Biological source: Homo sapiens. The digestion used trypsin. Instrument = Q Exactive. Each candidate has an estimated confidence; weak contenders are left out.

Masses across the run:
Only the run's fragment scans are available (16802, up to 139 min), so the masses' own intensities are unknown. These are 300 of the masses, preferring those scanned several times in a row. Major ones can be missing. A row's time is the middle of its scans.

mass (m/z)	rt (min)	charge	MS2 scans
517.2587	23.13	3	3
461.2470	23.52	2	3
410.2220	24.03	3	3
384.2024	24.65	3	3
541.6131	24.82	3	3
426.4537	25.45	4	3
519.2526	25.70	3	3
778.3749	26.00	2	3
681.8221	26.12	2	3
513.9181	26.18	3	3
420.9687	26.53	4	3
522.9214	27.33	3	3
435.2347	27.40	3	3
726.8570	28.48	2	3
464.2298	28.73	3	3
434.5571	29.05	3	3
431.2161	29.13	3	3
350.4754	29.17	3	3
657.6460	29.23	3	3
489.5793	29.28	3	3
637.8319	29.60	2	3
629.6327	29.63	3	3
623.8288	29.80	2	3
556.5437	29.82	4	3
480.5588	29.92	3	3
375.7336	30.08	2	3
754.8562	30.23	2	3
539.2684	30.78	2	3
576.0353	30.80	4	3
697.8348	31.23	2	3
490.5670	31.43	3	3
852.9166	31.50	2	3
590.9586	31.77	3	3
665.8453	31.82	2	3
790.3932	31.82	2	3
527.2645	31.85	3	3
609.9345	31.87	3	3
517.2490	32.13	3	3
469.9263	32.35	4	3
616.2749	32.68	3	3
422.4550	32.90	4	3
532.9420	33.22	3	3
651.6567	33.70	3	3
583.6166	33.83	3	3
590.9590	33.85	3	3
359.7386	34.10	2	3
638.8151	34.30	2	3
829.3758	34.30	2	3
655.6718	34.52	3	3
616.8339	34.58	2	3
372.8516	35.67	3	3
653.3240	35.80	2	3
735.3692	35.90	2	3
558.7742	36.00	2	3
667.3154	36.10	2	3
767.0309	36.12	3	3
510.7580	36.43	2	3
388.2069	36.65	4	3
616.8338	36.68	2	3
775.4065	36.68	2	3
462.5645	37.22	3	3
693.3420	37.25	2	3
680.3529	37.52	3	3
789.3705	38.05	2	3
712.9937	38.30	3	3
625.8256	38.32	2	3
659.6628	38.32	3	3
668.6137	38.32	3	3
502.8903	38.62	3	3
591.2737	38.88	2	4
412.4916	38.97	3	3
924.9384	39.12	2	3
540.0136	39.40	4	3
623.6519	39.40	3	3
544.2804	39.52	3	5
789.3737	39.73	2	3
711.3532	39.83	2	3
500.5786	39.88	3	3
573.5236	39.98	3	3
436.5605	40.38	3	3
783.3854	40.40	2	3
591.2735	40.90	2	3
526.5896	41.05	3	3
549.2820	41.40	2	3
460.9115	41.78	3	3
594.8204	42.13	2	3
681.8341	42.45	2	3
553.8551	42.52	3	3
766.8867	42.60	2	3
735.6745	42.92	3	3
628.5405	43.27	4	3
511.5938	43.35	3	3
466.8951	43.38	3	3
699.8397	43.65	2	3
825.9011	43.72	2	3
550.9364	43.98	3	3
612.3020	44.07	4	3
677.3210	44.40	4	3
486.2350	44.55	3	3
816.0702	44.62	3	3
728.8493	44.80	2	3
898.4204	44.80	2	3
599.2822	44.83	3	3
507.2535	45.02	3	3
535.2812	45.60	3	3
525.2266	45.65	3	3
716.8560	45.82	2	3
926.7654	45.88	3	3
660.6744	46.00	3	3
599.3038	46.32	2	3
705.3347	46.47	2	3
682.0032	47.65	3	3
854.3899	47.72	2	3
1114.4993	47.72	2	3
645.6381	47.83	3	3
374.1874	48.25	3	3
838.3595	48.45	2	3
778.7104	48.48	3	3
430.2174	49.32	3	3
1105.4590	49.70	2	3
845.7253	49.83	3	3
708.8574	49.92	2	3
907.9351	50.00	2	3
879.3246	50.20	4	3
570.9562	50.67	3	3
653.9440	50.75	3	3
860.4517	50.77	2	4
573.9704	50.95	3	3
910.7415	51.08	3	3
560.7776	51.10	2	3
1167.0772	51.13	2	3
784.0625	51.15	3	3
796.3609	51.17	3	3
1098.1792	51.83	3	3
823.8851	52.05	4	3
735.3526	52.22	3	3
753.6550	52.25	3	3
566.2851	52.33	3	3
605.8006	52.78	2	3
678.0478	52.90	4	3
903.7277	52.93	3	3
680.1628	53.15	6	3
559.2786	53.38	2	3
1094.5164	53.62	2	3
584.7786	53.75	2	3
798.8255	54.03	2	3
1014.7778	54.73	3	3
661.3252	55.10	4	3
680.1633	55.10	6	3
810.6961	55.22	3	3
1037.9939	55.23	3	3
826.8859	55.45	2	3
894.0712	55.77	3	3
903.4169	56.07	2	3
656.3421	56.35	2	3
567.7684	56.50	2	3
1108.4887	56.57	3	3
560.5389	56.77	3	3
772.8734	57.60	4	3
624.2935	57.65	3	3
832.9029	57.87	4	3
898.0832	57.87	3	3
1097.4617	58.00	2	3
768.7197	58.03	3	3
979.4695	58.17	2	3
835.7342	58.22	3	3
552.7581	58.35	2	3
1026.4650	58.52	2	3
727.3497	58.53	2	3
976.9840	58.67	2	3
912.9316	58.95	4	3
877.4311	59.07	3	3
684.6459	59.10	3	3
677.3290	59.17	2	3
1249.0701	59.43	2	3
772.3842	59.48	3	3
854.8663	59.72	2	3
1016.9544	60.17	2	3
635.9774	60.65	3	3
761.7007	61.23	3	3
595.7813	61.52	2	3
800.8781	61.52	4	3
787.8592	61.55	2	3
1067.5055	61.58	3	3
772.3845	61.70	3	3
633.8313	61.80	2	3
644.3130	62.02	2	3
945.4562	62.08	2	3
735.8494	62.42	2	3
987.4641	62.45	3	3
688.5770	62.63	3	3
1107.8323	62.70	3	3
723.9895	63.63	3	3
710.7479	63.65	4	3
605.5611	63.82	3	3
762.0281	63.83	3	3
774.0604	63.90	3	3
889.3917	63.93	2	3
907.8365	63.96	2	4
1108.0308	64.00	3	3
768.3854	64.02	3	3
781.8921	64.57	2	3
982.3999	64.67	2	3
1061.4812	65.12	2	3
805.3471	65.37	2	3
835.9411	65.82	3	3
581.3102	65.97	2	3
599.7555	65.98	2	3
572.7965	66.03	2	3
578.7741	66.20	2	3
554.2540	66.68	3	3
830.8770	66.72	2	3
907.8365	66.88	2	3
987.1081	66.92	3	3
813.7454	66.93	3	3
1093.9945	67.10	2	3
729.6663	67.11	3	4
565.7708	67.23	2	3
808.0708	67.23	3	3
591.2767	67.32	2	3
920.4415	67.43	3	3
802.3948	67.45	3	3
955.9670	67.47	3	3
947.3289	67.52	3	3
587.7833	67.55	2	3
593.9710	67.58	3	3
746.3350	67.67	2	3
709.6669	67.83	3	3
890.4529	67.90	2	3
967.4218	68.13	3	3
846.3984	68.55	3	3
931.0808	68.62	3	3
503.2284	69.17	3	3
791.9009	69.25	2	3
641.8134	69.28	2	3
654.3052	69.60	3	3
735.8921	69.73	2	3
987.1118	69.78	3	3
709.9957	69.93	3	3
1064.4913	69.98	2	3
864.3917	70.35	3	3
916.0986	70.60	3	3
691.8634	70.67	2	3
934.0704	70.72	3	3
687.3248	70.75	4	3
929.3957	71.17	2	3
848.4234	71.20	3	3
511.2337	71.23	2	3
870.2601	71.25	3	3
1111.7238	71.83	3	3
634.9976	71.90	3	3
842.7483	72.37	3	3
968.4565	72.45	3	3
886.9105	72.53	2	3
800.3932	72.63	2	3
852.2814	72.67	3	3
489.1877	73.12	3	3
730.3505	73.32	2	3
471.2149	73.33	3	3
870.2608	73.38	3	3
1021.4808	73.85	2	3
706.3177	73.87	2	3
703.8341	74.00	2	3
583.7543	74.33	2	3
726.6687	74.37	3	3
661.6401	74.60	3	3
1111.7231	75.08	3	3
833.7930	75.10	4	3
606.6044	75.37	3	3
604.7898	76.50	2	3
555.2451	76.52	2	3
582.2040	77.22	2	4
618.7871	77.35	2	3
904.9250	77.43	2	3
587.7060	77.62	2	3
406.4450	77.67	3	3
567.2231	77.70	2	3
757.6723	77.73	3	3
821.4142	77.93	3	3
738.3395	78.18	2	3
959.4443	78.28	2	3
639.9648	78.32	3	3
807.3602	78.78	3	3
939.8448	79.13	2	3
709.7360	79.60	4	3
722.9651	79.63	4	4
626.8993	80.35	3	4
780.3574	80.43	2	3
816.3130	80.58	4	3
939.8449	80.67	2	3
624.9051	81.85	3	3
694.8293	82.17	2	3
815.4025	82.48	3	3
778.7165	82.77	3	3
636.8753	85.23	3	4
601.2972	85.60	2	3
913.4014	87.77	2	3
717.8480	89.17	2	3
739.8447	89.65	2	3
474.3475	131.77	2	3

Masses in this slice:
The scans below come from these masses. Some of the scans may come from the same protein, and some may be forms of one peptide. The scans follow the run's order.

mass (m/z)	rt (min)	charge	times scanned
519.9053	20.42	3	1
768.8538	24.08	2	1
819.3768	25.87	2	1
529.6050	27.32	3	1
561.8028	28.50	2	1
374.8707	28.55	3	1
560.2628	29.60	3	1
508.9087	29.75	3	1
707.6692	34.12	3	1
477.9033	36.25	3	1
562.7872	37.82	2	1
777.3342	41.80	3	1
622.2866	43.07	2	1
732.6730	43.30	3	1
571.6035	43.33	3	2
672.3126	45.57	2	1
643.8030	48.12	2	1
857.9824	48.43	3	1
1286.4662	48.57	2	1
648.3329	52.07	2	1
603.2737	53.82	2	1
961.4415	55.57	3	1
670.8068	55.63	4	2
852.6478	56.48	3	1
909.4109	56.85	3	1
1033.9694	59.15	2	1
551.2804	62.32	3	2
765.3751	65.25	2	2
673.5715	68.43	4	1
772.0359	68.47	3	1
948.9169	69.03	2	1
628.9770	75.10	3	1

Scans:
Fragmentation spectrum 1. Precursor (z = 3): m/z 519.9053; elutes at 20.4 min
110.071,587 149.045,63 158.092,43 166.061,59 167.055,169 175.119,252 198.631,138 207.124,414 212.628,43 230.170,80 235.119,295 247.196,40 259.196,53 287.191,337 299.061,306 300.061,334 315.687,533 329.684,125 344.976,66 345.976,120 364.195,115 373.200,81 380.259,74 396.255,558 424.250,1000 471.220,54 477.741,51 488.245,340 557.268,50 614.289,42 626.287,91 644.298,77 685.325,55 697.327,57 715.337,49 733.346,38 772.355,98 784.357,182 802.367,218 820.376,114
Putative IDs:
- [TMT6plex]-GHPHSASS[Phospho]PSER, fairly high
- [TMT6plex]-GHPHSAS[Phospho]SPSER, very low
The doubt is over which residue is modified.
Source protein: Condensin complex subunit 2 (NCAPH, Q15003)
What each peak is for the leading candidate: {"424.25": "b2+", "110.07": "imm. H", "396.26": "a2+", "207.12": "internal-HP-CO", "488.25": "y4+", "287.19": "b1+", "235.12": "internal-HP", "175.12": "y1+", "802.37": "y8-H3PO4+", "329.68": "b4++", "364.20": "b5-H2O++", "373.20": "b5++", "230.17": "intact tag", "644.30": "y6-H3PO4+", "471.22": "y4-NH3+", "259.20": "a1+", "557.27": "y5-H3PO4+", "715.34": "y7-H3PO4+", "158.09": "y1-NH3+", "212.63": "b2++"}

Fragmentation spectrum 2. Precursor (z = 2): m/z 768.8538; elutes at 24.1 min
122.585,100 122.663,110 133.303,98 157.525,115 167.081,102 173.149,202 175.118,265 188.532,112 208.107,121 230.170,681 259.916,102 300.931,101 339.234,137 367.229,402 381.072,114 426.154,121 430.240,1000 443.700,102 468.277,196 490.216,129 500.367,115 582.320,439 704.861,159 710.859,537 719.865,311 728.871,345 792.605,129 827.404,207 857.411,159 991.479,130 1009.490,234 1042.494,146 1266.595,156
Putative IDs:
- [TMT6plex]-HTNPSSSS[Phospho]PGTR, medium
- [TMT6plex]-HTNPSS[Phospho]SSPGTR, very low
- [TMT6plex]-HTNPS[Phospho]SSSPGTR, very low
The doubt is over which residue is modified.
Source protein: Transforming growth factor-beta receptor-associated protein 1 (TGFBRAP1, Q8WUH2)
What each peak is for the leading candidate: {"430.24": "y4+", "230.17": "intact tag", "582.32": "b3+", "367.23": "b1+", "719.87": "p-H3PO4++", "175.12": "y1+", "1009.49": "b8-H3PO4+", "468.28": "b2+", "857.41": "y9-H3PO4+", "339.23": "a1+"}

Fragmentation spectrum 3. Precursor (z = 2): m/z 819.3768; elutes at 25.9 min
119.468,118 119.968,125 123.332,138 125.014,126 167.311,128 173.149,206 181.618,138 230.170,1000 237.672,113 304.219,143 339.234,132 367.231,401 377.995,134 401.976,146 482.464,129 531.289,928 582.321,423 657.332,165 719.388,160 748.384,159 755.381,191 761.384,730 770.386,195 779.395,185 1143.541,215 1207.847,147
Putative IDs:
- [TMT6plex]-HTNPSSSS[Phospho]PGTRT, medium
- [TMT6plex]-HTNPS[Phospho]SSSPGTRT, very low
- [TMT6plex]-HTNPSS[Phospho]SSPGTRT, very low
- [TMT6plex]-HTNPSSS[Phospho]SPGTRT, very low
The doubt is over which residue is modified.
Source protein: Transforming growth factor-beta receptor-associated protein 1 (TGFBRAP1, Q8WUH2)
What each peak is for the leading candidate: {"230.17": "intact tag", "531.29": "y5+", "582.32": "b3+", "367.23": "b1+", "770.39": "p-H3PO4++", "748.38": "b5-H2O+", "339.23": "a1+"}

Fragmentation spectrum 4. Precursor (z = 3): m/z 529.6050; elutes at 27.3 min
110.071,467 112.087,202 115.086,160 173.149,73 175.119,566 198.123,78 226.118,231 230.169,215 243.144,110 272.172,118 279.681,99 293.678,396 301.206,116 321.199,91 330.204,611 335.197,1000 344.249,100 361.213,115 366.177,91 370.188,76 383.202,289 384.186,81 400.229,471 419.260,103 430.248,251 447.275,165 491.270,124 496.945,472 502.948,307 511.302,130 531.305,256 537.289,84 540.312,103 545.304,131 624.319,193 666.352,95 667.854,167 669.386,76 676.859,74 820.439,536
Putative IDs:
- [TMT6plex]-AERT[Phospho]PVSHPQR, high
Source protein: Uncharacterized protein KIAA1671 (KIAA1671, Q9BY89)
What each peak is: {"335.20": "b4-H3PO4++", "175.12": "y1+", "820.44": "y7+", "496.95": "p-H3PO4+++", "400.23": "y3+", "110.07": "imm. H", "293.68": "b3++", "383.20": "y3-NH3+", "430.25": "b2+", "226.12": "internal-PQ", "230.17": "intact tag", "112.09": "imm. R-NH3", "624.32": "y5+", "545.30": "b8-H3PO4++", "301.21": "b1+", "537.29": "y4+", "384.19": "b4++", "198.12": "internal-PQ-CO", "669.39": "b4-H3PO4+"}

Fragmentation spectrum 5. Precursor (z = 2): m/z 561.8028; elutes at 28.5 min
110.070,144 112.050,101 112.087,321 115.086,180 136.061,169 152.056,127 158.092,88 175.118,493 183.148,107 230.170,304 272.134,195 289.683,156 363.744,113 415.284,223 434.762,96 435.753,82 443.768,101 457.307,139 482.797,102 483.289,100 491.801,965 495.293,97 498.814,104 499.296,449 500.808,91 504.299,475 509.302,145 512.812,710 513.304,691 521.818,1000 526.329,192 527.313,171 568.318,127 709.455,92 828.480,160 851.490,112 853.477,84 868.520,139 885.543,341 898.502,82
Putative IDs:
- [TMT6plex]-ARS[Phospho]PINR, fairly high
Source protein: Denticleless protein homolog (DTL, Q9NZJ0)
What each peak is: {"512.81": "p-H3PO4++", "175.12": "y1+", "499.30": "y4+", "112.09": "imm. R-NH3", "230.17": "intact tag", "272.13": "y2-NH3+", "526.33": "b3-H3PO4+", "457.31": "b2+", "568.32": "y5-H3PO4+", "158.09": "y1-NH3+"}

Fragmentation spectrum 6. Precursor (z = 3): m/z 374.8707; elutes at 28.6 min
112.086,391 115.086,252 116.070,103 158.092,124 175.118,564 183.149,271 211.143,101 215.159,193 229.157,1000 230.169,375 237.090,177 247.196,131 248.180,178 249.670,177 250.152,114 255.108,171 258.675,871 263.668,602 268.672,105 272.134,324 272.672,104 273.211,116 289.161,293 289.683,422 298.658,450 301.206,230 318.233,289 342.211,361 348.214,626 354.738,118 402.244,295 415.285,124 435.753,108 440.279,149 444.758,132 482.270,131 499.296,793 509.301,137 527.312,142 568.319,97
Putative IDs:
- [TMT6plex]-ARS[Phospho]PINR, high
Source protein: Denticleless protein homolog (DTL, Q9NZJ0)
What each peak is: {"229.16": "b2++", "499.30": "y4+", "263.67": "b3-H3PO4++", "175.12": "y1+", "112.09": "imm. R-NH3", "230.17": "intact tag", "342.21": "p-H3PO4+++", "272.13": "y2-NH3+", "402.24": "y3+", "289.16": "y2+", "183.15": "internal-PI-CO", "301.21": "b1+", "440.28": "b2-NH3+", "482.27": "y4-NH3+", "158.09": "y1-NH3+", "273.21": "a1+", "250.15": "y4++", "211.14": "internal-PI", "568.32": "y5-H3PO4+"}

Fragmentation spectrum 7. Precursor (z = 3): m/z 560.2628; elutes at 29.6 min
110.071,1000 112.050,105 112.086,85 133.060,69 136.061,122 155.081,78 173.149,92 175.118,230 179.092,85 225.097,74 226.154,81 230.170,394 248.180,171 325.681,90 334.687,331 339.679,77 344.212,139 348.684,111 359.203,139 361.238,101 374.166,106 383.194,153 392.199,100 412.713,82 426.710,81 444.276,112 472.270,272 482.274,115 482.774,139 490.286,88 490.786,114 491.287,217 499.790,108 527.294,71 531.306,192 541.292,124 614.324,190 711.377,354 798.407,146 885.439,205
Putative IDs:
- [TMT6plex]-NQSHSSPSVS[Phospho]PSR, fairly high
Source protein: E3 ubiquitin-protein ligase RBBP6 (RBBP6, Q7Z6E9)
What each peak is: {"110.07": "imm. H", "230.17": "intact tag", "711.38": "y7-H3PO4+", "472.27": "b2+", "175.12": "y1+", "885.44": "y9-H3PO4+", "531.31": "a3+", "614.32": "y6-H3PO4+", "383.19": "b5-H2O++", "798.41": "y8-H3PO4+", "359.20": "y3+", "344.21": "b1+", "541.29": "b3-H2O+", "444.28": "a2+", "348.68": "b4++", "374.17": "y10+++", "392.20": "b5++", "112.09": "imm. R-NH3", "426.71": "b6-H2O++", "339.68": "b4-H2O++", "225.10": "internal-SH", "527.29": "y5-H3PO4+"}

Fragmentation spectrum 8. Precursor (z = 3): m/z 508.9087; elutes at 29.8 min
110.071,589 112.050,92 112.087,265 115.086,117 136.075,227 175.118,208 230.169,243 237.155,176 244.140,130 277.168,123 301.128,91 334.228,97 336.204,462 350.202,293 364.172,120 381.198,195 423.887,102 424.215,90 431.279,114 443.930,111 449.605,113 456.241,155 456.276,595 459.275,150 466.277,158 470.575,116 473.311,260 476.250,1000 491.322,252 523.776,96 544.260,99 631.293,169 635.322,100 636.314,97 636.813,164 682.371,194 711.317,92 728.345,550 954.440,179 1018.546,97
Putative IDs:
- [TMT6plex]-SRPEPSYHS[Phospho]R, high
Source protein: Protein Smaug homolog 2 (SAMD4B, Q5PRF9)
What each peak is: {"476.25": "p-H3PO4+++", "456.28": "b2-NH3+", "110.07": "imm. H", "728.35": "y6-H3PO4+", "350.20": "b4++", "112.09": "imm. R-NH3", "230.17": "intact tag", "136.08": "imm. Y", "175.12": "y1+", "381.20": "y3-H3PO4+", "682.37": "b4-NH3+", "954.44": "y8-H3PO4+", "237.16": "b2++", "631.29": "y5-H3PO4+", "244.14": "y2-H3PO4+", "277.17": "b3-NH3++", "544.26": "y4-H3PO4+", "523.78": "b7++", "301.13": "internal-YH"}

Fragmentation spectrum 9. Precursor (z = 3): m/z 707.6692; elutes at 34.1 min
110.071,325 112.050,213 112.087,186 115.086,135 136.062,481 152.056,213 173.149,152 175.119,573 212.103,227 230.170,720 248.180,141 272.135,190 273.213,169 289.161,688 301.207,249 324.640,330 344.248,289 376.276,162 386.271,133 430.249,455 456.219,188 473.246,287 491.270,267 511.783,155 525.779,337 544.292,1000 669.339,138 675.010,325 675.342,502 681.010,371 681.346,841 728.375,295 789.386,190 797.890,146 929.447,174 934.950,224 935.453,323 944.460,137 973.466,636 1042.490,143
Putative IDs:
- [TMT6plex]-AENPSPRS[Phospho]PSSQTPNSR, high
Source protein: Denticleless protein homolog (DTL, Q9NZJ0)
What each peak is: {"544.29": "b3+", "230.17": "intact tag", "973.47": "y9+", "175.12": "y1+", "675.34": "p-H3PO4+++ iso1", "430.25": "b2+", "525.78": "b8-H3PO4++", "675.01": "p-H3PO4+++", "728.38": "b5+", "473.25": "y4+", "491.27": "b7++", "301.21": "b1+", "212.10": "internal-NP", "789.39": "y7+", "456.22": "y4-NH3+", "112.09": "imm. R-NH3", "273.21": "a1+", "1042.49": "y10-H3PO4+"}

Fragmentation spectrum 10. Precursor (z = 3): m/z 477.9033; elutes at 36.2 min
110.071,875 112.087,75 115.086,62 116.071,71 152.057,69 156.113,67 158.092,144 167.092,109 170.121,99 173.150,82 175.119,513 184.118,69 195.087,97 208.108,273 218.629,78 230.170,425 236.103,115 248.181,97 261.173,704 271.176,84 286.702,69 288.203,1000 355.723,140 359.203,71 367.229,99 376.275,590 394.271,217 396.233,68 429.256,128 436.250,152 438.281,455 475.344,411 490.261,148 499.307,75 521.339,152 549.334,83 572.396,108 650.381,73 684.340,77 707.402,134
Putative IDs:
- [TMT6plex]-HS[Phospho]LTGHSDIR, fairly high
- [TMT6plex]-HSLT[Phospho]GHSDIR, very low
The doubt is over which residue is modified.
Source protein: Isoform 4 of Serine/threonine-protein kinase SIK3 (SIK3, Q9Y2K2-8) (or a close relative)
What each peak is for the leading candidate: {"288.20": "y2+", "110.07": "imm. H", "175.12": "y1+", "230.17": "intact tag", "436.25": "b2-H3PO4+", "490.26": "y4+", "158.09": "y1-NH3+", "707.40": "b5-H3PO4+", "167.09": "internal-GH-CO", "367.23": "b1+", "195.09": "internal-GH", "271.18": "y2-NH3+", "549.33": "b3-H3PO4+", "218.63": "b2-H3PO4++", "684.34": "y6+", "112.09": "imm. R-NH3", "650.38": "b4-H3PO4+", "184.12": "b1++"}

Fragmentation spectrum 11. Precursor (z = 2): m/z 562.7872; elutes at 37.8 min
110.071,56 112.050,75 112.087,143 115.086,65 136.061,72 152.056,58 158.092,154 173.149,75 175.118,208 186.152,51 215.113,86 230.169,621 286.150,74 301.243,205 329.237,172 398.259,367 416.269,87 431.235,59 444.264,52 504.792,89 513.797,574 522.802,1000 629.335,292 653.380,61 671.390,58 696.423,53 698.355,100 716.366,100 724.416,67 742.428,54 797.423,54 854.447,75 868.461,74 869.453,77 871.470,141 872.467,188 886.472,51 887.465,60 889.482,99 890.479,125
Putative IDs:
- [TMT6plex]-VS[Phospho]PTGAAGR, high
Source protein: Protein scribble homolog (SCRIB, Q14160)
What each peak is: {"230.17": "intact tag", "513.80": "p-H3PO4++", "398.26": "b2-H3PO4+", "629.34": "y7+", "175.12": "y1+", "301.24": "a1+", "329.24": "b1+", "158.09": "y1-NH3+", "112.09": "imm. R-NH3", "698.36": "y8-H3PO4+", "215.11": "y2-NH3+", "286.15": "y3-NH3+", "724.42": "b6-H3PO4+", "653.38": "b5-H3PO4+", "431.24": "y5+"}

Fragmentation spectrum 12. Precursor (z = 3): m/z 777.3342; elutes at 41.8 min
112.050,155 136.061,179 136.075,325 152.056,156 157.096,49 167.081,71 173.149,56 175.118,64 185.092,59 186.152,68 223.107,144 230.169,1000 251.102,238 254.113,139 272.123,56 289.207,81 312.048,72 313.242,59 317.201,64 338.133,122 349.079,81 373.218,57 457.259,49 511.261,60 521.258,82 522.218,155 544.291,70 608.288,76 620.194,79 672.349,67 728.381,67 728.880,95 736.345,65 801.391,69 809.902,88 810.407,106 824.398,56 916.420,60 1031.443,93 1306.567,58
Putative IDs:
- [TMT6plex]-SM[Oxidation]GSQEDDSGNK[TMT6plex]PSS[Phospho]YS, low
- [TMT6plex]-SM[Oxidation]GSQEDDSGNK[TMT6plex]PSSYS[Phospho], very low
- [TMT6plex]-SM[Oxidation]GSQEDDSGNK[TMT6plex]PS[Phospho]SYS, very low
The doubt is over which residue is modified.
Source protein: COP9 signalosome complex subunit 3 (COPS3, Q9UNS2)
What each peak is for the leading candidate: {"230.17": "intact tag", "136.08": "imm. Y", "251.10": "y2-H2O+", "522.22": "y5-H3PO4+", "338.13": "y3-H3PO4+", "1031.44": "b15++", "521.26": "b3+", "289.21": "a1+", "620.19": "y5+", "608.29": "b4+", "544.29": "b4-CH4SO+", "801.39": "b6-CH4SO+", "672.35": "b5-CH4SO+", "736.35": "b5+", "317.20": "b1+", "916.42": "b7-CH4SO+", "457.26": "b3-CH4SO+"}

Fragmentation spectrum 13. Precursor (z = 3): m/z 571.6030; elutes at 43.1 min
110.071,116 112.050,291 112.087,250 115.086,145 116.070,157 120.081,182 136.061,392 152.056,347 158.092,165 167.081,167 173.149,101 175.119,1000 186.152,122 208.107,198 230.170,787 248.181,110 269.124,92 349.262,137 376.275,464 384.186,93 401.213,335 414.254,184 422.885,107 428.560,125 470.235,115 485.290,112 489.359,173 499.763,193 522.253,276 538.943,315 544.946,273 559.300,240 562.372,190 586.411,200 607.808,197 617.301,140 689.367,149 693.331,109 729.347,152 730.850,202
Putative IDs:
- [TMT6plex]-PSANRENFS[Phospho]PER, high
Source protein: E3 ubiquitin-protein ligase RBBP6 (RBBP6, Q7Z6E9)
What each peak is: {"175.12": "y1+", "230.17": "intact tag", "401.21": "y3+", "538.94": "p-H3PO4+++", "112.09": "imm. R-NH3", "607.81": "b9-H3PO4++", "499.76": "b7++", "414.25": "b2+", "120.08": "imm. F", "158.09": "y1-NH3+", "617.30": "y5-H3PO4+", "470.24": "y4-H3PO4+", "485.29": "b3+", "384.19": "y3-NH3+"}

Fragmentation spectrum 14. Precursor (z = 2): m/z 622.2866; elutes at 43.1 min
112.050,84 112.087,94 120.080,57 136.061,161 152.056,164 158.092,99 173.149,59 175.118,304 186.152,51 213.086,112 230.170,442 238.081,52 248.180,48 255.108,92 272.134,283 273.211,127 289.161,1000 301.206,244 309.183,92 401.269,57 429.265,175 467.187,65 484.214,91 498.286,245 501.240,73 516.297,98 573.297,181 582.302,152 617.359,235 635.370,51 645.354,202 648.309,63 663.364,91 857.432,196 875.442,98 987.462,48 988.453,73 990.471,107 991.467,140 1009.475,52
Putative IDs:
- [TMT6plex]-AQS[Phospho]FPDNR, high
Source protein: Mitogen-activated protein kinase kinase kinase 3 (MAP3K3, Q99759)
What each peak is: {"289.16": "y2+", "230.17": "intact tag", "175.12": "y1+", "272.13": "y2-NH3+", "498.29": "b3-H3PO4+", "301.21": "b1+", "645.35": "b4-H3PO4+", "857.43": "b6-H3PO4+", "573.30": "p-H3PO4++", "429.27": "b2+", "273.21": "a1+", "213.09": "internal-PD", "158.09": "y1-NH3+", "112.09": "imm. R-NH3", "484.21": "y4-NH3+", "501.24": "y4+", "648.31": "y5+", "120.08": "imm. F", "401.27": "a2+"}

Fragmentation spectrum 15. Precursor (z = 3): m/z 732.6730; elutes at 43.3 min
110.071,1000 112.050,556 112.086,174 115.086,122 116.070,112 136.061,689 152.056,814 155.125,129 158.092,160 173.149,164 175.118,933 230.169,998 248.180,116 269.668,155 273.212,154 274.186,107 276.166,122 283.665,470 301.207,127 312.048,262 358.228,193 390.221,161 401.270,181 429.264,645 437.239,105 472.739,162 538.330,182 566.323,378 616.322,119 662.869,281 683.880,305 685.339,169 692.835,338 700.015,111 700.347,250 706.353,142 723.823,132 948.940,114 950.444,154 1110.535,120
Putative IDs:
- [TMT6plex]-AGAHVNSEDDRTS[Phospho]C[Carbamidomethyl]IVR, medium
- [TMT6plex]-AGAHVNSEDDRT[Phospho]SC[Carbamidomethyl]IVR, very low
The doubt is over which residue is modified.
Source protein: Ankyrin repeat domain-containing protein 50 (ANKRD50, Q9ULJ7)
What each peak is for the leading candidate: {"110.07": "imm. H", "230.17": "intact tag", "175.12": "y1+", "429.26": "b3+", "283.67": "b4++", "566.32": "b4+", "700.35": "p-H3PO4+++ iso1", "358.23": "b2+", "538.33": "a4+", "401.27": "a3+", "112.09": "imm. R-NH3", "390.22": "b6++", "158.09": "y1-NH3+", "273.21": "a1+", "301.21": "b1+", "1110.54": "b9+", "616.32": "y5-H3PO4+", "700.02": "p-H3PO4+++", "274.19": "y2+", "437.24": "y7-H3PO4++"}

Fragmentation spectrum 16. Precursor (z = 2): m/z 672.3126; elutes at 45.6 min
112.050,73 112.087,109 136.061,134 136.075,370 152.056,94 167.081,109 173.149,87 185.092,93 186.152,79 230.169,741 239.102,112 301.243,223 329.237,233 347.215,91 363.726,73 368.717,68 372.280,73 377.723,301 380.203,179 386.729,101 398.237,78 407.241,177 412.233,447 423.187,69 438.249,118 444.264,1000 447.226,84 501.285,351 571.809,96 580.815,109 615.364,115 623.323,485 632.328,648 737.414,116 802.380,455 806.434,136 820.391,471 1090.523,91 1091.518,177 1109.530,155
Putative IDs:
- [TMT6plex]-VDGPRS[Phospho]PSYG, high
Source protein: Serine/arginine-rich splicing factor 1 (SRSF1, Q07955)
What each peak is: {"444.26": "b2+", "230.17": "intact tag", "623.32": "p-H3PO4++", "802.38": "y8-H3PO4+", "412.23": "b6-H3PO4++", "136.08": "imm. Y", "501.29": "b3+", "377.72": "b5++", "329.24": "b1+", "301.24": "a1+", "737.41": "b5-NH3+", "239.10": "y2+", "112.09": "imm. R-NH3", "167.08": "internal-PS-H2O", "185.09": "internal-PS", "423.19": "y4+", "368.72": "b5-H2O++"}

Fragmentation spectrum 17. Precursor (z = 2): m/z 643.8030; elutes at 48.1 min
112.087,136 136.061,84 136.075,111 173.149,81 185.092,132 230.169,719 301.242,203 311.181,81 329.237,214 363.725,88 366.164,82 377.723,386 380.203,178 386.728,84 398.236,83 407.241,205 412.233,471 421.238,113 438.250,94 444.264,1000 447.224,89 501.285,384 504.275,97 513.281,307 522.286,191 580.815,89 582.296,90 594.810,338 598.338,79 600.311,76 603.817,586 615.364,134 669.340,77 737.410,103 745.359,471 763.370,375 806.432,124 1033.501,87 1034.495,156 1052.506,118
Relative to scan 16, this peptide measures about 57.02 Da lighter. Shared peaks include scan 16's b1+, b2+, b3+ and b5++. Moved by the same mass: that scan's y4+ to 366.16 (y3+ here).
Putative IDs:
- [TMT6plex]-VDGPRS[Phospho]PSY, fairly high
- [TMT6plex]-VDGPRSPS[Phospho]Y, very low
The doubt is over which residue is modified.
Source protein: Serine/arginine-rich splicing factor 1 (SRSF1, Q07955)
What each peak is for the leading candidate: {"444.26": "b2+", "230.17": "intact tag", "745.36": "y7-H3PO4+", "412.23": "b6-H3PO4++", "377.72": "b5++", "501.29": "b3+", "594.81": "p-H3PO4++", "329.24": "b1+", "301.24": "a1+", "112.09": "imm. R-NH3", "185.09": "internal-PS", "136.08": "imm. Y", "737.41": "b5-NH3+", "504.28": "b8-H3PO4++", "366.16": "y3+", "311.18": "internal-GPR", "598.34": "b4+"}

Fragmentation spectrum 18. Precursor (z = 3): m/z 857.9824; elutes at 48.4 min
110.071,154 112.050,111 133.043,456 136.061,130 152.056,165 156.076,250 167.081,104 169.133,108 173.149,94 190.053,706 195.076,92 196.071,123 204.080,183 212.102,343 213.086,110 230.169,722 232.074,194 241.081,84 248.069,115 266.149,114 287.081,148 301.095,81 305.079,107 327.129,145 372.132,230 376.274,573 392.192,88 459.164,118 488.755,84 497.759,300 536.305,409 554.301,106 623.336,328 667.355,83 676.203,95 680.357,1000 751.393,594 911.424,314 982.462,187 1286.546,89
Putative IDs:
- [Acetyl]-M[Oxidation]DPNC[Carbamidomethyl]SC[Carbamidomethyl]S[Phospho]PVGSC[Carbamidomethyl]AC[Carbamidomethyl]AGSC[Carbamidomethyl]K[TMT6plex], medium
- [Acetyl]-M[Oxidation]DPNC[Carbamidomethyl]S[Phospho]C[Carbamidomethyl]SPVGSC[Carbamidomethyl]AC[Carbamidomethyl]AGSC[Carbamidomethyl]K[TMT6plex], very low
The doubt is over which residue is modified.
Source protein: Metallothionein-1X (MT1X, P80297)
What each peak is for the leading candidate: {"680.36": "y4+", "230.17": "intact tag", "190.05": "b1+", "751.39": "y5+", "376.27": "y1+", "133.04": "imm. C(cam)", "536.31": "y2+", "212.10": "internal-PN", "623.34": "y3+", "911.42": "y6+", "372.13": "internal-PNC[Carbamidomethyl]", "232.07": "internal-C[Carbamidomethyl]A", "982.46": "y7+", "204.08": "internal-C[Carbamidomethyl]A-CO", "327.13": "internal-DPN", "459.16": "internal-PNC[Carbamidomethyl]S", "248.07": "internal-C[Carbamidomethyl]S", "213.09": "internal-DP", "305.08": "b2+", "676.20": "b5+", "1286.55": "y10+", "241.08": "b2-CH4SO+"}

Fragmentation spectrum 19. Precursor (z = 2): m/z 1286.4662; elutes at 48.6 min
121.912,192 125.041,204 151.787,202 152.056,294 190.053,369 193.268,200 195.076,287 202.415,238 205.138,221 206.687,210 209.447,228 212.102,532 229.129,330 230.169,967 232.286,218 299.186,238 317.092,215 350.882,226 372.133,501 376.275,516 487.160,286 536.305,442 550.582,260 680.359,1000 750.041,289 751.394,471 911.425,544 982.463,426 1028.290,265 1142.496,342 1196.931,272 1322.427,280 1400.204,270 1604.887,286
Putative IDs:
- [Acetyl]-M[Oxidation]DPNC[Carbamidomethyl]SC[Carbamidomethyl]S[Phospho]PVGSC[Carbamidomethyl]AC[Carbamidomethyl]AGSC[Carbamidomethyl]K[TMT6plex], low
- [Acetyl]-M[Oxidation]DPNC[Carbamidomethyl]SC[Carbamidomethyl]SPVGS[Phospho]C[Carbamidomethyl]AC[Carbamidomethyl]AGSC[Carbamidomethyl]K[TMT6plex], very low
- [Acetyl]-M[Oxidation]DPNC[Carbamidomethyl]S[Phospho]C[Carbamidomethyl]SPVGSC[Carbamidomethyl]AC[Carbamidomethyl]AGSC[Carbamidomethyl]K[TMT6plex], very low
The doubt is over which residue is modified.
Source protein: Metallothionein-1X (MT1X, P80297)
What each peak is for the leading candidate: {"680.36": "y4+", "230.17": "intact tag", "911.43": "y6+", "376.28": "y1+", "372.13": "internal-PNC[Carbamidomethyl]", "751.39": "y5+", "536.31": "y2+", "982.46": "y7+", "190.05": "b1+", "1142.50": "y8+", "487.16": "internal-DPNC[Carbamidomethyl]"}

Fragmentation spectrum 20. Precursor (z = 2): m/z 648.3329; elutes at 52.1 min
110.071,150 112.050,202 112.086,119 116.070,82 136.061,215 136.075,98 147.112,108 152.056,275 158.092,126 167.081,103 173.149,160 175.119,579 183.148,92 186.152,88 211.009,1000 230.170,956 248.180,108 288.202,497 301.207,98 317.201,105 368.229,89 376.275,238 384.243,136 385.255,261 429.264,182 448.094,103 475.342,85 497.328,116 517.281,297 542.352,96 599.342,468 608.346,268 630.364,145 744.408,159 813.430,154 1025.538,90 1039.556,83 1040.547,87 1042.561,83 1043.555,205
Putative IDs:
- [TMT6plex]-SAELNS[Phospho]PLR, high
Source protein: Centrosomal protein kizuna (KIZ, Q2M2Z5)
What each peak is: {"230.17": "intact tag", "175.12": "y1+", "288.20": "y2+", "599.34": "p-H3PO4++", "517.28": "b3+", "385.26": "y3+", "744.41": "b5+", "813.43": "b6-H3PO4+", "630.36": "b4+", "158.09": "y1-NH3+", "112.09": "imm. R-NH3", "317.20": "b1+", "368.23": "y3-NH3+"}

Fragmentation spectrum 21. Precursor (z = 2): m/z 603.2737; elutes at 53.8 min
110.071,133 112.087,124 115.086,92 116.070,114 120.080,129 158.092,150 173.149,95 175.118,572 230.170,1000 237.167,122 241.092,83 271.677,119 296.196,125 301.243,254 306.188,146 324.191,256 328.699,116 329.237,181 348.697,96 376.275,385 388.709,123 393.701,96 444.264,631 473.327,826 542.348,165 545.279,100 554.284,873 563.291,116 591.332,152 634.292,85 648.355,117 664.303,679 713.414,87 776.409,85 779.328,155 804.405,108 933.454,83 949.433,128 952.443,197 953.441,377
Putative IDs:
- [TMT6plex]-VDFGSS[Phospho]ER, medium
- [TMT6plex]-VDFGS[Phospho]SER, very low
The doubt is over which residue is modified.
Source protein: Rho GTPase-activating protein 27 (ARHGAP27, Q6ZUM4)
What each peak is for the leading candidate: {"230.17": "intact tag", "554.28": "p-H3PO4++", "664.30": "y6-H3PO4+", "444.26": "b2+", "175.12": "y1+", "301.24": "a1+", "329.24": "b1+", "779.33": "y7-H3PO4+", "591.33": "b3+", "158.09": "y1-NH3+", "120.08": "imm. F", "112.09": "imm. R-NH3", "648.36": "b4+", "804.41": "b6-H3PO4+", "933.45": "b7-H3PO4+"}

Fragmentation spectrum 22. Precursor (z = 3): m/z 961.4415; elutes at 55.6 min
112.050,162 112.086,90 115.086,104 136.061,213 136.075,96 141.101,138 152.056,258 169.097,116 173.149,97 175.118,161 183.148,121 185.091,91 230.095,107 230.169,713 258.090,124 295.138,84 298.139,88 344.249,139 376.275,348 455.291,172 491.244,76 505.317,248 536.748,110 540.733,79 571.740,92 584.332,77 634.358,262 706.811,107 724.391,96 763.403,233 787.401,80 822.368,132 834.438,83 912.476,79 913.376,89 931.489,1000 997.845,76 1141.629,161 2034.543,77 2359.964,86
Putative IDs:
- [TMT6plex]-RS[Phospho]EAC[Carbamidomethyl]PC[Carbamidomethyl]QPDSGSPLPAEEEK[TMT6plex], high
Source protein: Protein scribble homolog (SCRIB, Q14160)
What each peak is: {"931.49": "y6+", "230.17": "intact tag", "376.28": "y1+", "634.36": "y3+", "505.32": "y2+", "763.40": "y4+", "455.29": "b2-H3PO4+", "1141.63": "y8+", "141.10": "internal-PA-CO", "258.09": "internal-C[Carbamidomethyl]P", "169.10": "internal-PA", "536.75": "b7-H3PO4++", "706.81": "b10-H3PO4++", "230.10": "internal-C[Carbamidomethyl]P-CO", "185.09": "internal-SP", "112.09": "imm. R-NH3", "913.38": "b5+", "298.14": "internal-PAE", "2359.96": "b19-H2O+", "834.44": "y5+", "584.33": "b3-H3PO4+"}

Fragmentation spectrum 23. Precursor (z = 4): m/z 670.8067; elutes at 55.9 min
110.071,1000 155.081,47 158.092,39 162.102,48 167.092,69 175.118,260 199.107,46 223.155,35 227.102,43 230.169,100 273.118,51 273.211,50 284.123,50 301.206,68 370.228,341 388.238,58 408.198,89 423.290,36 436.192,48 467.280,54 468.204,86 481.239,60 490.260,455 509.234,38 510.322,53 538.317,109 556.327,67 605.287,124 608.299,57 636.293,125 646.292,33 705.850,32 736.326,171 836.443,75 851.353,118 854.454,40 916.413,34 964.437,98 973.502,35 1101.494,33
Putative IDs: unassigned

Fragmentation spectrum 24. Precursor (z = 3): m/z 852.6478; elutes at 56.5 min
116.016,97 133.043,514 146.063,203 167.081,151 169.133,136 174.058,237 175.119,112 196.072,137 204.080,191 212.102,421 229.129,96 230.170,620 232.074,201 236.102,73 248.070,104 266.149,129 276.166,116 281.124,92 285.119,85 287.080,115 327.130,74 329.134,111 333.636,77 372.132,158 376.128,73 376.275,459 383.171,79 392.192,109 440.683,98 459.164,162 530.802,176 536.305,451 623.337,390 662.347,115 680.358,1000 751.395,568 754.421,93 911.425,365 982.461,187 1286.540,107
Putative IDs:
- [Acetyl]-MDPNC[Carbamidomethyl]SC[Carbamidomethyl]S[Phospho]PVGSC[Carbamidomethyl]AC[Carbamidomethyl]AGSC[Carbamidomethyl]K[TMT6plex], medium
- [Acetyl]-MDPNC[Carbamidomethyl]S[Phospho]C[Carbamidomethyl]SPVGSC[Carbamidomethyl]AC[Carbamidomethyl]AGSC[Carbamidomethyl]K[TMT6plex], very low
The doubt is over which residue is modified.
Source protein: Metallothionein-1X (MT1X, P80297)
What each peak is for the leading candidate: {"680.36": "y4+", "230.17": "intact tag", "751.40": "y5+", "133.04": "imm. C(cam)", "376.28": "y1+", "536.31": "y2+", "212.10": "internal-PN", "623.34": "y3+", "911.43": "y6+", "174.06": "b1+", "146.06": "a1+", "232.07": "internal-C[Carbamidomethyl]A", "204.08": "internal-C[Carbamidomethyl]A-CO", "982.46": "y7+", "459.16": "internal-PNC[Carbamidomethyl]S", "372.13": "internal-PNC[Carbamidomethyl]", "662.35": "y4-H2O+", "1286.54": "y10+", "248.07": "internal-C[Carbamidomethyl]S", "327.13": "internal-DPN", "376.13": "internal-GSC[Carbamidomethyl]A"}

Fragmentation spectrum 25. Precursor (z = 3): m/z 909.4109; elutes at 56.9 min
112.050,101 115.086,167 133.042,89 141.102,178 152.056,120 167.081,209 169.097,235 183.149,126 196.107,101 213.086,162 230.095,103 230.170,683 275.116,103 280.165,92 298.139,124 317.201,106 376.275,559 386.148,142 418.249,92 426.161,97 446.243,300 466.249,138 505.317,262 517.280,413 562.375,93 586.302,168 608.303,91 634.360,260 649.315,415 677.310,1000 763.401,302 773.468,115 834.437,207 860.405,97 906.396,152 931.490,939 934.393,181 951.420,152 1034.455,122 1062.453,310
Relative to scan 22, the neutral mass is about 156.09 Da lighter. Recurring here: scan 22's y1+, y2+, y3+, y4+, y5+ and y6+.
Putative IDs:
- [TMT6plex]-SEAC[Carbamidomethyl]PC[Carbamidomethyl]QPDSGS[Phospho]PLPAEEEK[TMT6plex], medium
- [TMT6plex]-SEAC[Carbamidomethyl]PC[Carbamidomethyl]QPDS[Phospho]GSPLPAEEEK[TMT6plex], very low
The doubt is over which residue is modified.
Source protein: Protein scribble homolog (SCRIB, Q14160)
What each peak is for the leading candidate: {"677.31": "b4+", "931.49": "y6+", "230.17": "intact tag", "376.28": "y1+", "649.32": "a4+", "517.28": "b3+", "1062.45": "b7+", "763.40": "y4+", "446.24": "b2+", "505.32": "y2+", "634.36": "y3+", "169.10": "internal-PA", "834.44": "y5+", "934.39": "b6+", "141.10": "internal-PA-CO", "213.09": "internal-PD", "906.40": "a6+", "386.15": "internal-PC[Carbamidomethyl]Q", "466.25": "y6++", "298.14": "internal-PAE", "1034.46": "a7+", "317.20": "b1+", "418.25": "a2+", "133.04": "imm. C(cam)"}

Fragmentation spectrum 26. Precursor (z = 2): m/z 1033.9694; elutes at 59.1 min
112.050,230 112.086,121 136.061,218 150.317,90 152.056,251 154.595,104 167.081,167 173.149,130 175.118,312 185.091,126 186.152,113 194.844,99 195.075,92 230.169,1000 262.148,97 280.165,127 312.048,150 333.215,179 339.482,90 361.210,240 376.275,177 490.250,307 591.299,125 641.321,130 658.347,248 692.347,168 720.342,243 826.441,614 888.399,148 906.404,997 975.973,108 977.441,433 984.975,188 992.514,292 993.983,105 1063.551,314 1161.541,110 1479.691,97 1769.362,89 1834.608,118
Putative IDs:
- [TMT6plex]-METEADAPS[Phospho]PAPSLGER, high
Source protein: Chromodomain-helicase-DNA-binding protein 3 (CHD3, Q12873)
What each peak is: {"230.17": "intact tag", "906.40": "b6+", "826.44": "y8+", "977.44": "b7+", "1063.55": "y11-H3PO4+", "175.12": "y1+", "490.25": "b2+", "992.51": "y10-H3PO4+", "658.35": "y6+", "720.34": "b4+", "361.21": "b1+", "984.98": "p-H3PO4++", "333.22": "a1+", "692.35": "a4+", "167.08": "internal-PS-H2O", "888.40": "b6-H2O+", "641.32": "y6-NH3+", "185.09": "internal-PS", "591.30": "b3+", "112.09": "imm. R-NH3", "1479.69": "y15-H3PO4+"}

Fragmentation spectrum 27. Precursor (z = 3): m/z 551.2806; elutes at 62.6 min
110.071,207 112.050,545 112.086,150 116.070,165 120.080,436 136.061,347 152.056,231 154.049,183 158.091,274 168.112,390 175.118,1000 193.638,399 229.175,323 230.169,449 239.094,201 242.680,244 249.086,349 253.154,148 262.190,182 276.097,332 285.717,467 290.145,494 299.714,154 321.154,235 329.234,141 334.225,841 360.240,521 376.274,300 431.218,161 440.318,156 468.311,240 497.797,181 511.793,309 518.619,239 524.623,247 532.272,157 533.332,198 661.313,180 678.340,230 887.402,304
Putative IDs:
- [TMT6plex]-RVLS[Phospho]PEELEDR, high
Source protein: Chromodomain-helicase-DNA-binding protein 1-like (CHD1L, Q86WJ1)
What each peak is: {"175.12": "y1+", "334.23": "b4-H3PO4++", "290.15": "y2+", "230.17": "intact tag", "193.64": "b1++", "511.79": "b7-H3PO4++", "887.40": "y7+", "158.09": "y1-NH3+", "468.31": "b2-NH3+", "518.62": "p-H3PO4+++", "661.31": "y5+", "532.27": "y4+", "299.71": "b3++", "112.09": "imm. R-NH3"}

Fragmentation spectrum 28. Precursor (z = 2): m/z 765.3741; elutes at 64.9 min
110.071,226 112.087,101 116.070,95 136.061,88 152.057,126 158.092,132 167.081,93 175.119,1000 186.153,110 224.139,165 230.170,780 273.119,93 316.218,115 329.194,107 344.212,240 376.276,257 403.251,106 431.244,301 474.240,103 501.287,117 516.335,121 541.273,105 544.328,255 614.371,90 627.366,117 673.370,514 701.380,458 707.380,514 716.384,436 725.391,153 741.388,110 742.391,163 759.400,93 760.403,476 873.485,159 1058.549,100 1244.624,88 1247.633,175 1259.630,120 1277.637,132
Putative IDs:
- [TMT6plex]-NSLESISS[Phospho]IDR, low
- [TMT6plex]-NSLESIS[Phospho]SIDR, low
The doubt is over which residue is modified.
Source protein: Protein scribble homolog (SCRIB, Q14160)
What each peak is for the leading candidate: {"175.12": "y1+", "230.17": "intact tag", "673.37": "b4+", "760.40": "b5+", "716.38": "p-H3PO4++", "431.24": "b2+", "544.33": "b3+", "344.21": "b1+", "742.39": "b5-H2O+", "873.49": "b6+", "158.09": "y1-NH3+", "516.34": "a3+", "316.22": "a1+", "403.25": "a2+", "112.09": "imm. R-NH3", "273.12": "y2-NH3+", "759.40": "y7-H3PO4+"}

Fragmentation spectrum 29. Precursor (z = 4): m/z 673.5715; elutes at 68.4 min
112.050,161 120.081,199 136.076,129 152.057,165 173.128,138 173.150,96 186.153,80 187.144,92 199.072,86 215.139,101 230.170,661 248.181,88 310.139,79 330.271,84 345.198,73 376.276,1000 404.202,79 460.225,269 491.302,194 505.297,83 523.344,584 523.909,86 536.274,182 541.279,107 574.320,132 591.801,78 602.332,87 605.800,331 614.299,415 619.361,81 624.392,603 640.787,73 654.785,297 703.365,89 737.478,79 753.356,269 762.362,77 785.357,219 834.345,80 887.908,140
Putative IDs:
- [TMT6plex]-DDAT[Phospho]PVRDEPM[Oxidation]DAESITFK[TMT6plex], high
Source protein: E3 ubiquitin-protein ligase RBBP6 (RBBP6, Q7Z6E9)
What each peak is: {"376.28": "y1+", "230.17": "intact tag", "624.39": "y3+", "523.34": "y2+", "614.30": "b4-H3PO4+", "605.80": "b9-H3PO4++", "654.79": "b9++", "460.23": "b2+", "785.36": "b12-H3PO4++", "120.08": "imm. F", "541.28": "b8-H3PO4++", "215.14": "internal-IT", "187.14": "internal-IT-CO", "834.35": "b12++", "737.48": "y4+", "345.20": "b1+"}

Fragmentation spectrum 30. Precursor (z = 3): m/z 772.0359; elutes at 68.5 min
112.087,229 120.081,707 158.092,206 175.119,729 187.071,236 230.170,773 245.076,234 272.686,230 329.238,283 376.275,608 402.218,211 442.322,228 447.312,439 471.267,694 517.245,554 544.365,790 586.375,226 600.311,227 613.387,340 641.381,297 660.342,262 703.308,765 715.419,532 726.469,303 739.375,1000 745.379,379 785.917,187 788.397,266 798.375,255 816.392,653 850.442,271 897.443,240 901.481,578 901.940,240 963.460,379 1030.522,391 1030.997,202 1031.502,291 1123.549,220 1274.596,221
Putative IDs:
- [TMT6plex]-GDDEGIFISRVS[Phospho]EEGPAAR, high
Source protein: Protein scribble homolog (SCRIB, Q14160)
What each peak is: {"739.38": "p-H3PO4+++", "230.17": "intact tag", "703.31": "b5+", "175.12": "y1+", "120.08": "imm. F", "471.27": "y5+", "816.39": "b6+", "517.25": "b3+", "963.46": "b7+", "850.44": "y16-H3PO4++", "788.40": "a6+", "660.34": "b10++", "798.38": "b6-H2O+", "897.44": "y9-H3PO4+", "901.94": "b15-H3PO4++", "187.07": "internal-EG", "245.08": "internal-DE", "112.09": "imm. R-NH3", "600.31": "y6+", "402.22": "b2+", "158.09": "y1-NH3+", "785.92": "y15-H3PO4++"}

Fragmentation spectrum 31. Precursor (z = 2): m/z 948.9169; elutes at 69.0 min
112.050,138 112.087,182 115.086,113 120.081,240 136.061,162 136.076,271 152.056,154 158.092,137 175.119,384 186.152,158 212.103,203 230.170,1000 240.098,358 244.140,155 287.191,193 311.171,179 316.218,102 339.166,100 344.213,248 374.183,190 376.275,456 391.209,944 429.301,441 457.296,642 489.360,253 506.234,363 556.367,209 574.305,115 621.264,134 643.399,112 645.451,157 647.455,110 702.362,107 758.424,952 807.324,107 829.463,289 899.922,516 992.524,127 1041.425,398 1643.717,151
Putative IDs:
- [TMT6plex]-GGLVSDAYGEDDFS[Phospho]R, high
Source protein: SAP30-binding protein (SAP30BP, Q9UHR5)
What each peak is: {"230.17": "intact tag", "758.42": "b6+", "391.21": "y3-H3PO4+", "457.30": "b3+", "899.92": "p-H3PO4++", "429.30": "a3+", "1041.43": "y9-H3PO4+", "175.12": "y1+", "506.23": "y4-H3PO4+", "829.46": "b7+", "136.08": "imm. Y", "344.21": "b2+", "120.08": "imm. F", "556.37": "b4+", "287.19": "b1+", "112.09": "imm. R-NH3", "244.14": "y2-H3PO4+", "158.09": "y1-NH3+", "621.26": "y5-H3PO4+", "992.52": "b8+", "643.40": "b5+", "807.32": "y7-H3PO4+", "316.22": "a2+"}

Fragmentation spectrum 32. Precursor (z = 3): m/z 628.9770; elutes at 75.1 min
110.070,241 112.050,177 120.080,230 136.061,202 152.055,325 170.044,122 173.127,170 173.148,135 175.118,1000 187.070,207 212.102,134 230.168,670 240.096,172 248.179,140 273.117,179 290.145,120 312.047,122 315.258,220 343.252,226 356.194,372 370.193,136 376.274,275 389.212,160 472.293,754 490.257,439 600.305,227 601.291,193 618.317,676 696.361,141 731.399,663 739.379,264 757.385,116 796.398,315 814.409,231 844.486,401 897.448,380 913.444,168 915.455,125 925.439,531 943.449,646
Putative IDs:
- [TMT6plex]-LESS[Phospho]EGEIIQTVDR, low
- [TMT6plex]-LES[Phospho]SEGEIIQTVDR, very low
The doubt is over which residue is modified.
Source protein: Protein SCAF11 (SCAF11, Q99590)
What each peak is for the leading candidate: {"175.12": "y1+", "472.29": "b2+", "618.32": "y5+", "230.17": "intact tag", "731.40": "y6+", "943.45": "b7-H3PO4+", "490.26": "y4+", "844.49": "y7+", "814.41": "b6-H3PO4+", "600.31": "y5-H2O+", "343.25": "b1+", "315.26": "a1+", "187.07": "internal-EG", "601.29": "y5-NH3+", "273.12": "y2-NH3+", "389.21": "y3+", "290.15": "y2+", "757.39": "b5-H3PO4+"}

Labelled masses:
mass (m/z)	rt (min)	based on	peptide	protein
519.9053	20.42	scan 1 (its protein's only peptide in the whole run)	[TMT6plex]-GHPHSASS[Phospho]PSER (site uncertain)	NCAPH (rests on one peptide)
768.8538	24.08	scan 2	[TMT6plex]-HTNPSSSS[Phospho]PGTR (site uncertain)	TGFBRAP1
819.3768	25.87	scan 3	[TMT6plex]-HTNPSSSS[Phospho]PGTRT (site uncertain)	TGFBRAP1
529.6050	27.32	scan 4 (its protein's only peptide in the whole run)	[TMT6plex]-AERT[Phospho]PVSHPQR	KIAA1671 (rests on one peptide)
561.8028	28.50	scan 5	[TMT6plex]-ARS[Phospho]PINR	DTL
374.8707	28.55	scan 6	[TMT6plex]-ARS[Phospho]PINR	DTL
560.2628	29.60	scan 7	[TMT6plex]-NQSHSSPSVS[Phospho]PSR	RBBP6
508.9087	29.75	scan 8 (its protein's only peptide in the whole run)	[TMT6plex]-SRPEPSYHS[Phospho]R	SAMD4B (rests on one peptide)
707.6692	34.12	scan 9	[TMT6plex]-AENPSPRS[Phospho]PSSQTPNSR	DTL
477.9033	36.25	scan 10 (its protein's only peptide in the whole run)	[TMT6plex]-HS[Phospho]LTGHSDIR (site uncertain)	SIK3 (or a close relative) (rests on one peptide)
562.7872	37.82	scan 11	[TMT6plex]-VS[Phospho]PTGAAGR	SCRIB
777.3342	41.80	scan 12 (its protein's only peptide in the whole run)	[TMT6plex]-SM[Oxidation]GSQEDDSGNK[TMT6plex]PSS[Phospho]YS (site uncertain)	COPS3 (rests on one peptide)
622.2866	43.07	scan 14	[TMT6plex]-AQS[Phospho]FPDNR	MAP3K3
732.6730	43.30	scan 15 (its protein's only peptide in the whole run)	[TMT6plex]-AGAHVNSEDDRTS[Phospho]C[Carbamidomethyl]IVR (site uncertain)	ANKRD50 (rests on one peptide)
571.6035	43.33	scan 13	[TMT6plex]-PSANRENFS[Phospho]PER	RBBP6
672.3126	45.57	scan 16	[TMT6plex]-VDGPRS[Phospho]PSYG	SRSF1
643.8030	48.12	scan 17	[TMT6plex]-VDGPRS[Phospho]PSY (site uncertain)	SRSF1
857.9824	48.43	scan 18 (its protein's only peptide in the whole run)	[Acetyl]-M[Oxidation]DPNC[Carbamidomethyl]SC[Carbamidomethyl]S[Phospho]PVGSC[Carbamidomethyl]AC[Carbamidomethyl]AGSC[Carbamidomethyl]K[TMT6plex] (site uncertain)	MT1X (rests on one peptide)
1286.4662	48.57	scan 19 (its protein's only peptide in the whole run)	[Acetyl]-M[Oxidation]DPNC[Carbamidomethyl]SC[Carbamidomethyl]S[Phospho]PVGSC[Carbamidomethyl]AC[Carbamidomethyl]AGSC[Carbamidomethyl]K[TMT6plex] (site uncertain)	MT1X (rests on one peptide)
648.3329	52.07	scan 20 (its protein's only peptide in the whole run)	[TMT6plex]-SAELNS[Phospho]PLR	KIZ (rests on one peptide)
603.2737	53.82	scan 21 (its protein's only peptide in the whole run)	[TMT6plex]-VDFGSS[Phospho]ER (site uncertain)	ARHGAP27 (rests on one peptide)
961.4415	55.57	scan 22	[TMT6plex]-RS[Phospho]EAC[Carbamidomethyl]PC[Carbamidomethyl]QPDSGSPLPAEEEK[TMT6plex]	SCRIB
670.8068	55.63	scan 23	unknown	-
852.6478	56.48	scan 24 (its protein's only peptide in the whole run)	[Acetyl]-MDPNC[Carbamidomethyl]SC[Carbamidomethyl]S[Phospho]PVGSC[Carbamidomethyl]AC[Carbamidomethyl]AGSC[Carbamidomethyl]K[TMT6plex] (site uncertain)	MT1X (rests on one peptide)
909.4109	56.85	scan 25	[TMT6plex]-SEAC[Carbamidomethyl]PC[Carbamidomethyl]QPDSGS[Phospho]PLPAEEEK[TMT6plex] (site uncertain)	SCRIB
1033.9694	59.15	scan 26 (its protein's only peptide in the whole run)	[TMT6plex]-METEADAPS[Phospho]PAPSLGER	CHD3 (rests on one peptide)
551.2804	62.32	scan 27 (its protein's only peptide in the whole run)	[TMT6plex]-RVLS[Phospho]PEELEDR	CHD1L (rests on one peptide)
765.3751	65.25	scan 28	[TMT6plex]-NSLESISS[Phospho]IDR (site uncertain)	SCRIB
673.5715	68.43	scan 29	[TMT6plex]-DDAT[Phospho]PVRDEPM[Oxidation]DAESITFK[TMT6plex]	RBBP6
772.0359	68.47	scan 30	[TMT6plex]-GDDEGIFISRVS[Phospho]EEGPAAR	SCRIB
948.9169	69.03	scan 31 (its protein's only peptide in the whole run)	[TMT6plex]-GGLVSDAYGEDDFS[Phospho]R	SAP30BP (rests on one peptide)
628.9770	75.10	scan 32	[TMT6plex]-LESS[Phospho]EGEIIQTVDR (site uncertain)	SCAF11

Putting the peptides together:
- Scans 2 and 3: 2 peptides of Transforming growth factor-beta receptor-associated protein 1 (TGFBRAP1, Q8WUH2). These scans cover residues 848-860 of its 860 residues.
- Scans 5, 6 and 9: 2 peptides of Denticleless protein homolog (DTL, Q9NZJ0). These scans cover residues 476-482 and 672-688 of its 730 residues.
- Scans 7, 13 and 29: 3 peptides of E3 ubiquitin-protein ligase RBBP6 (RBBP6, Q7Z6E9). These scans cover residues 853-864, 981-999 and 1690-1702 of its 1792 residues.
- Scans 11, 22, 25, 28 and 30: 5 peptides of Protein scribble homolog (SCRIB, Q14160). These scans cover residues 492-512, 753-771, 1139-1147 and 1219-1229 of its 1655 residues.
- Scans 16 and 17: 2 peptides of Serine/arginine-rich splicing factor 1 (SRSF1, Q07955). These scans cover residues 194-203 of its 248 residues.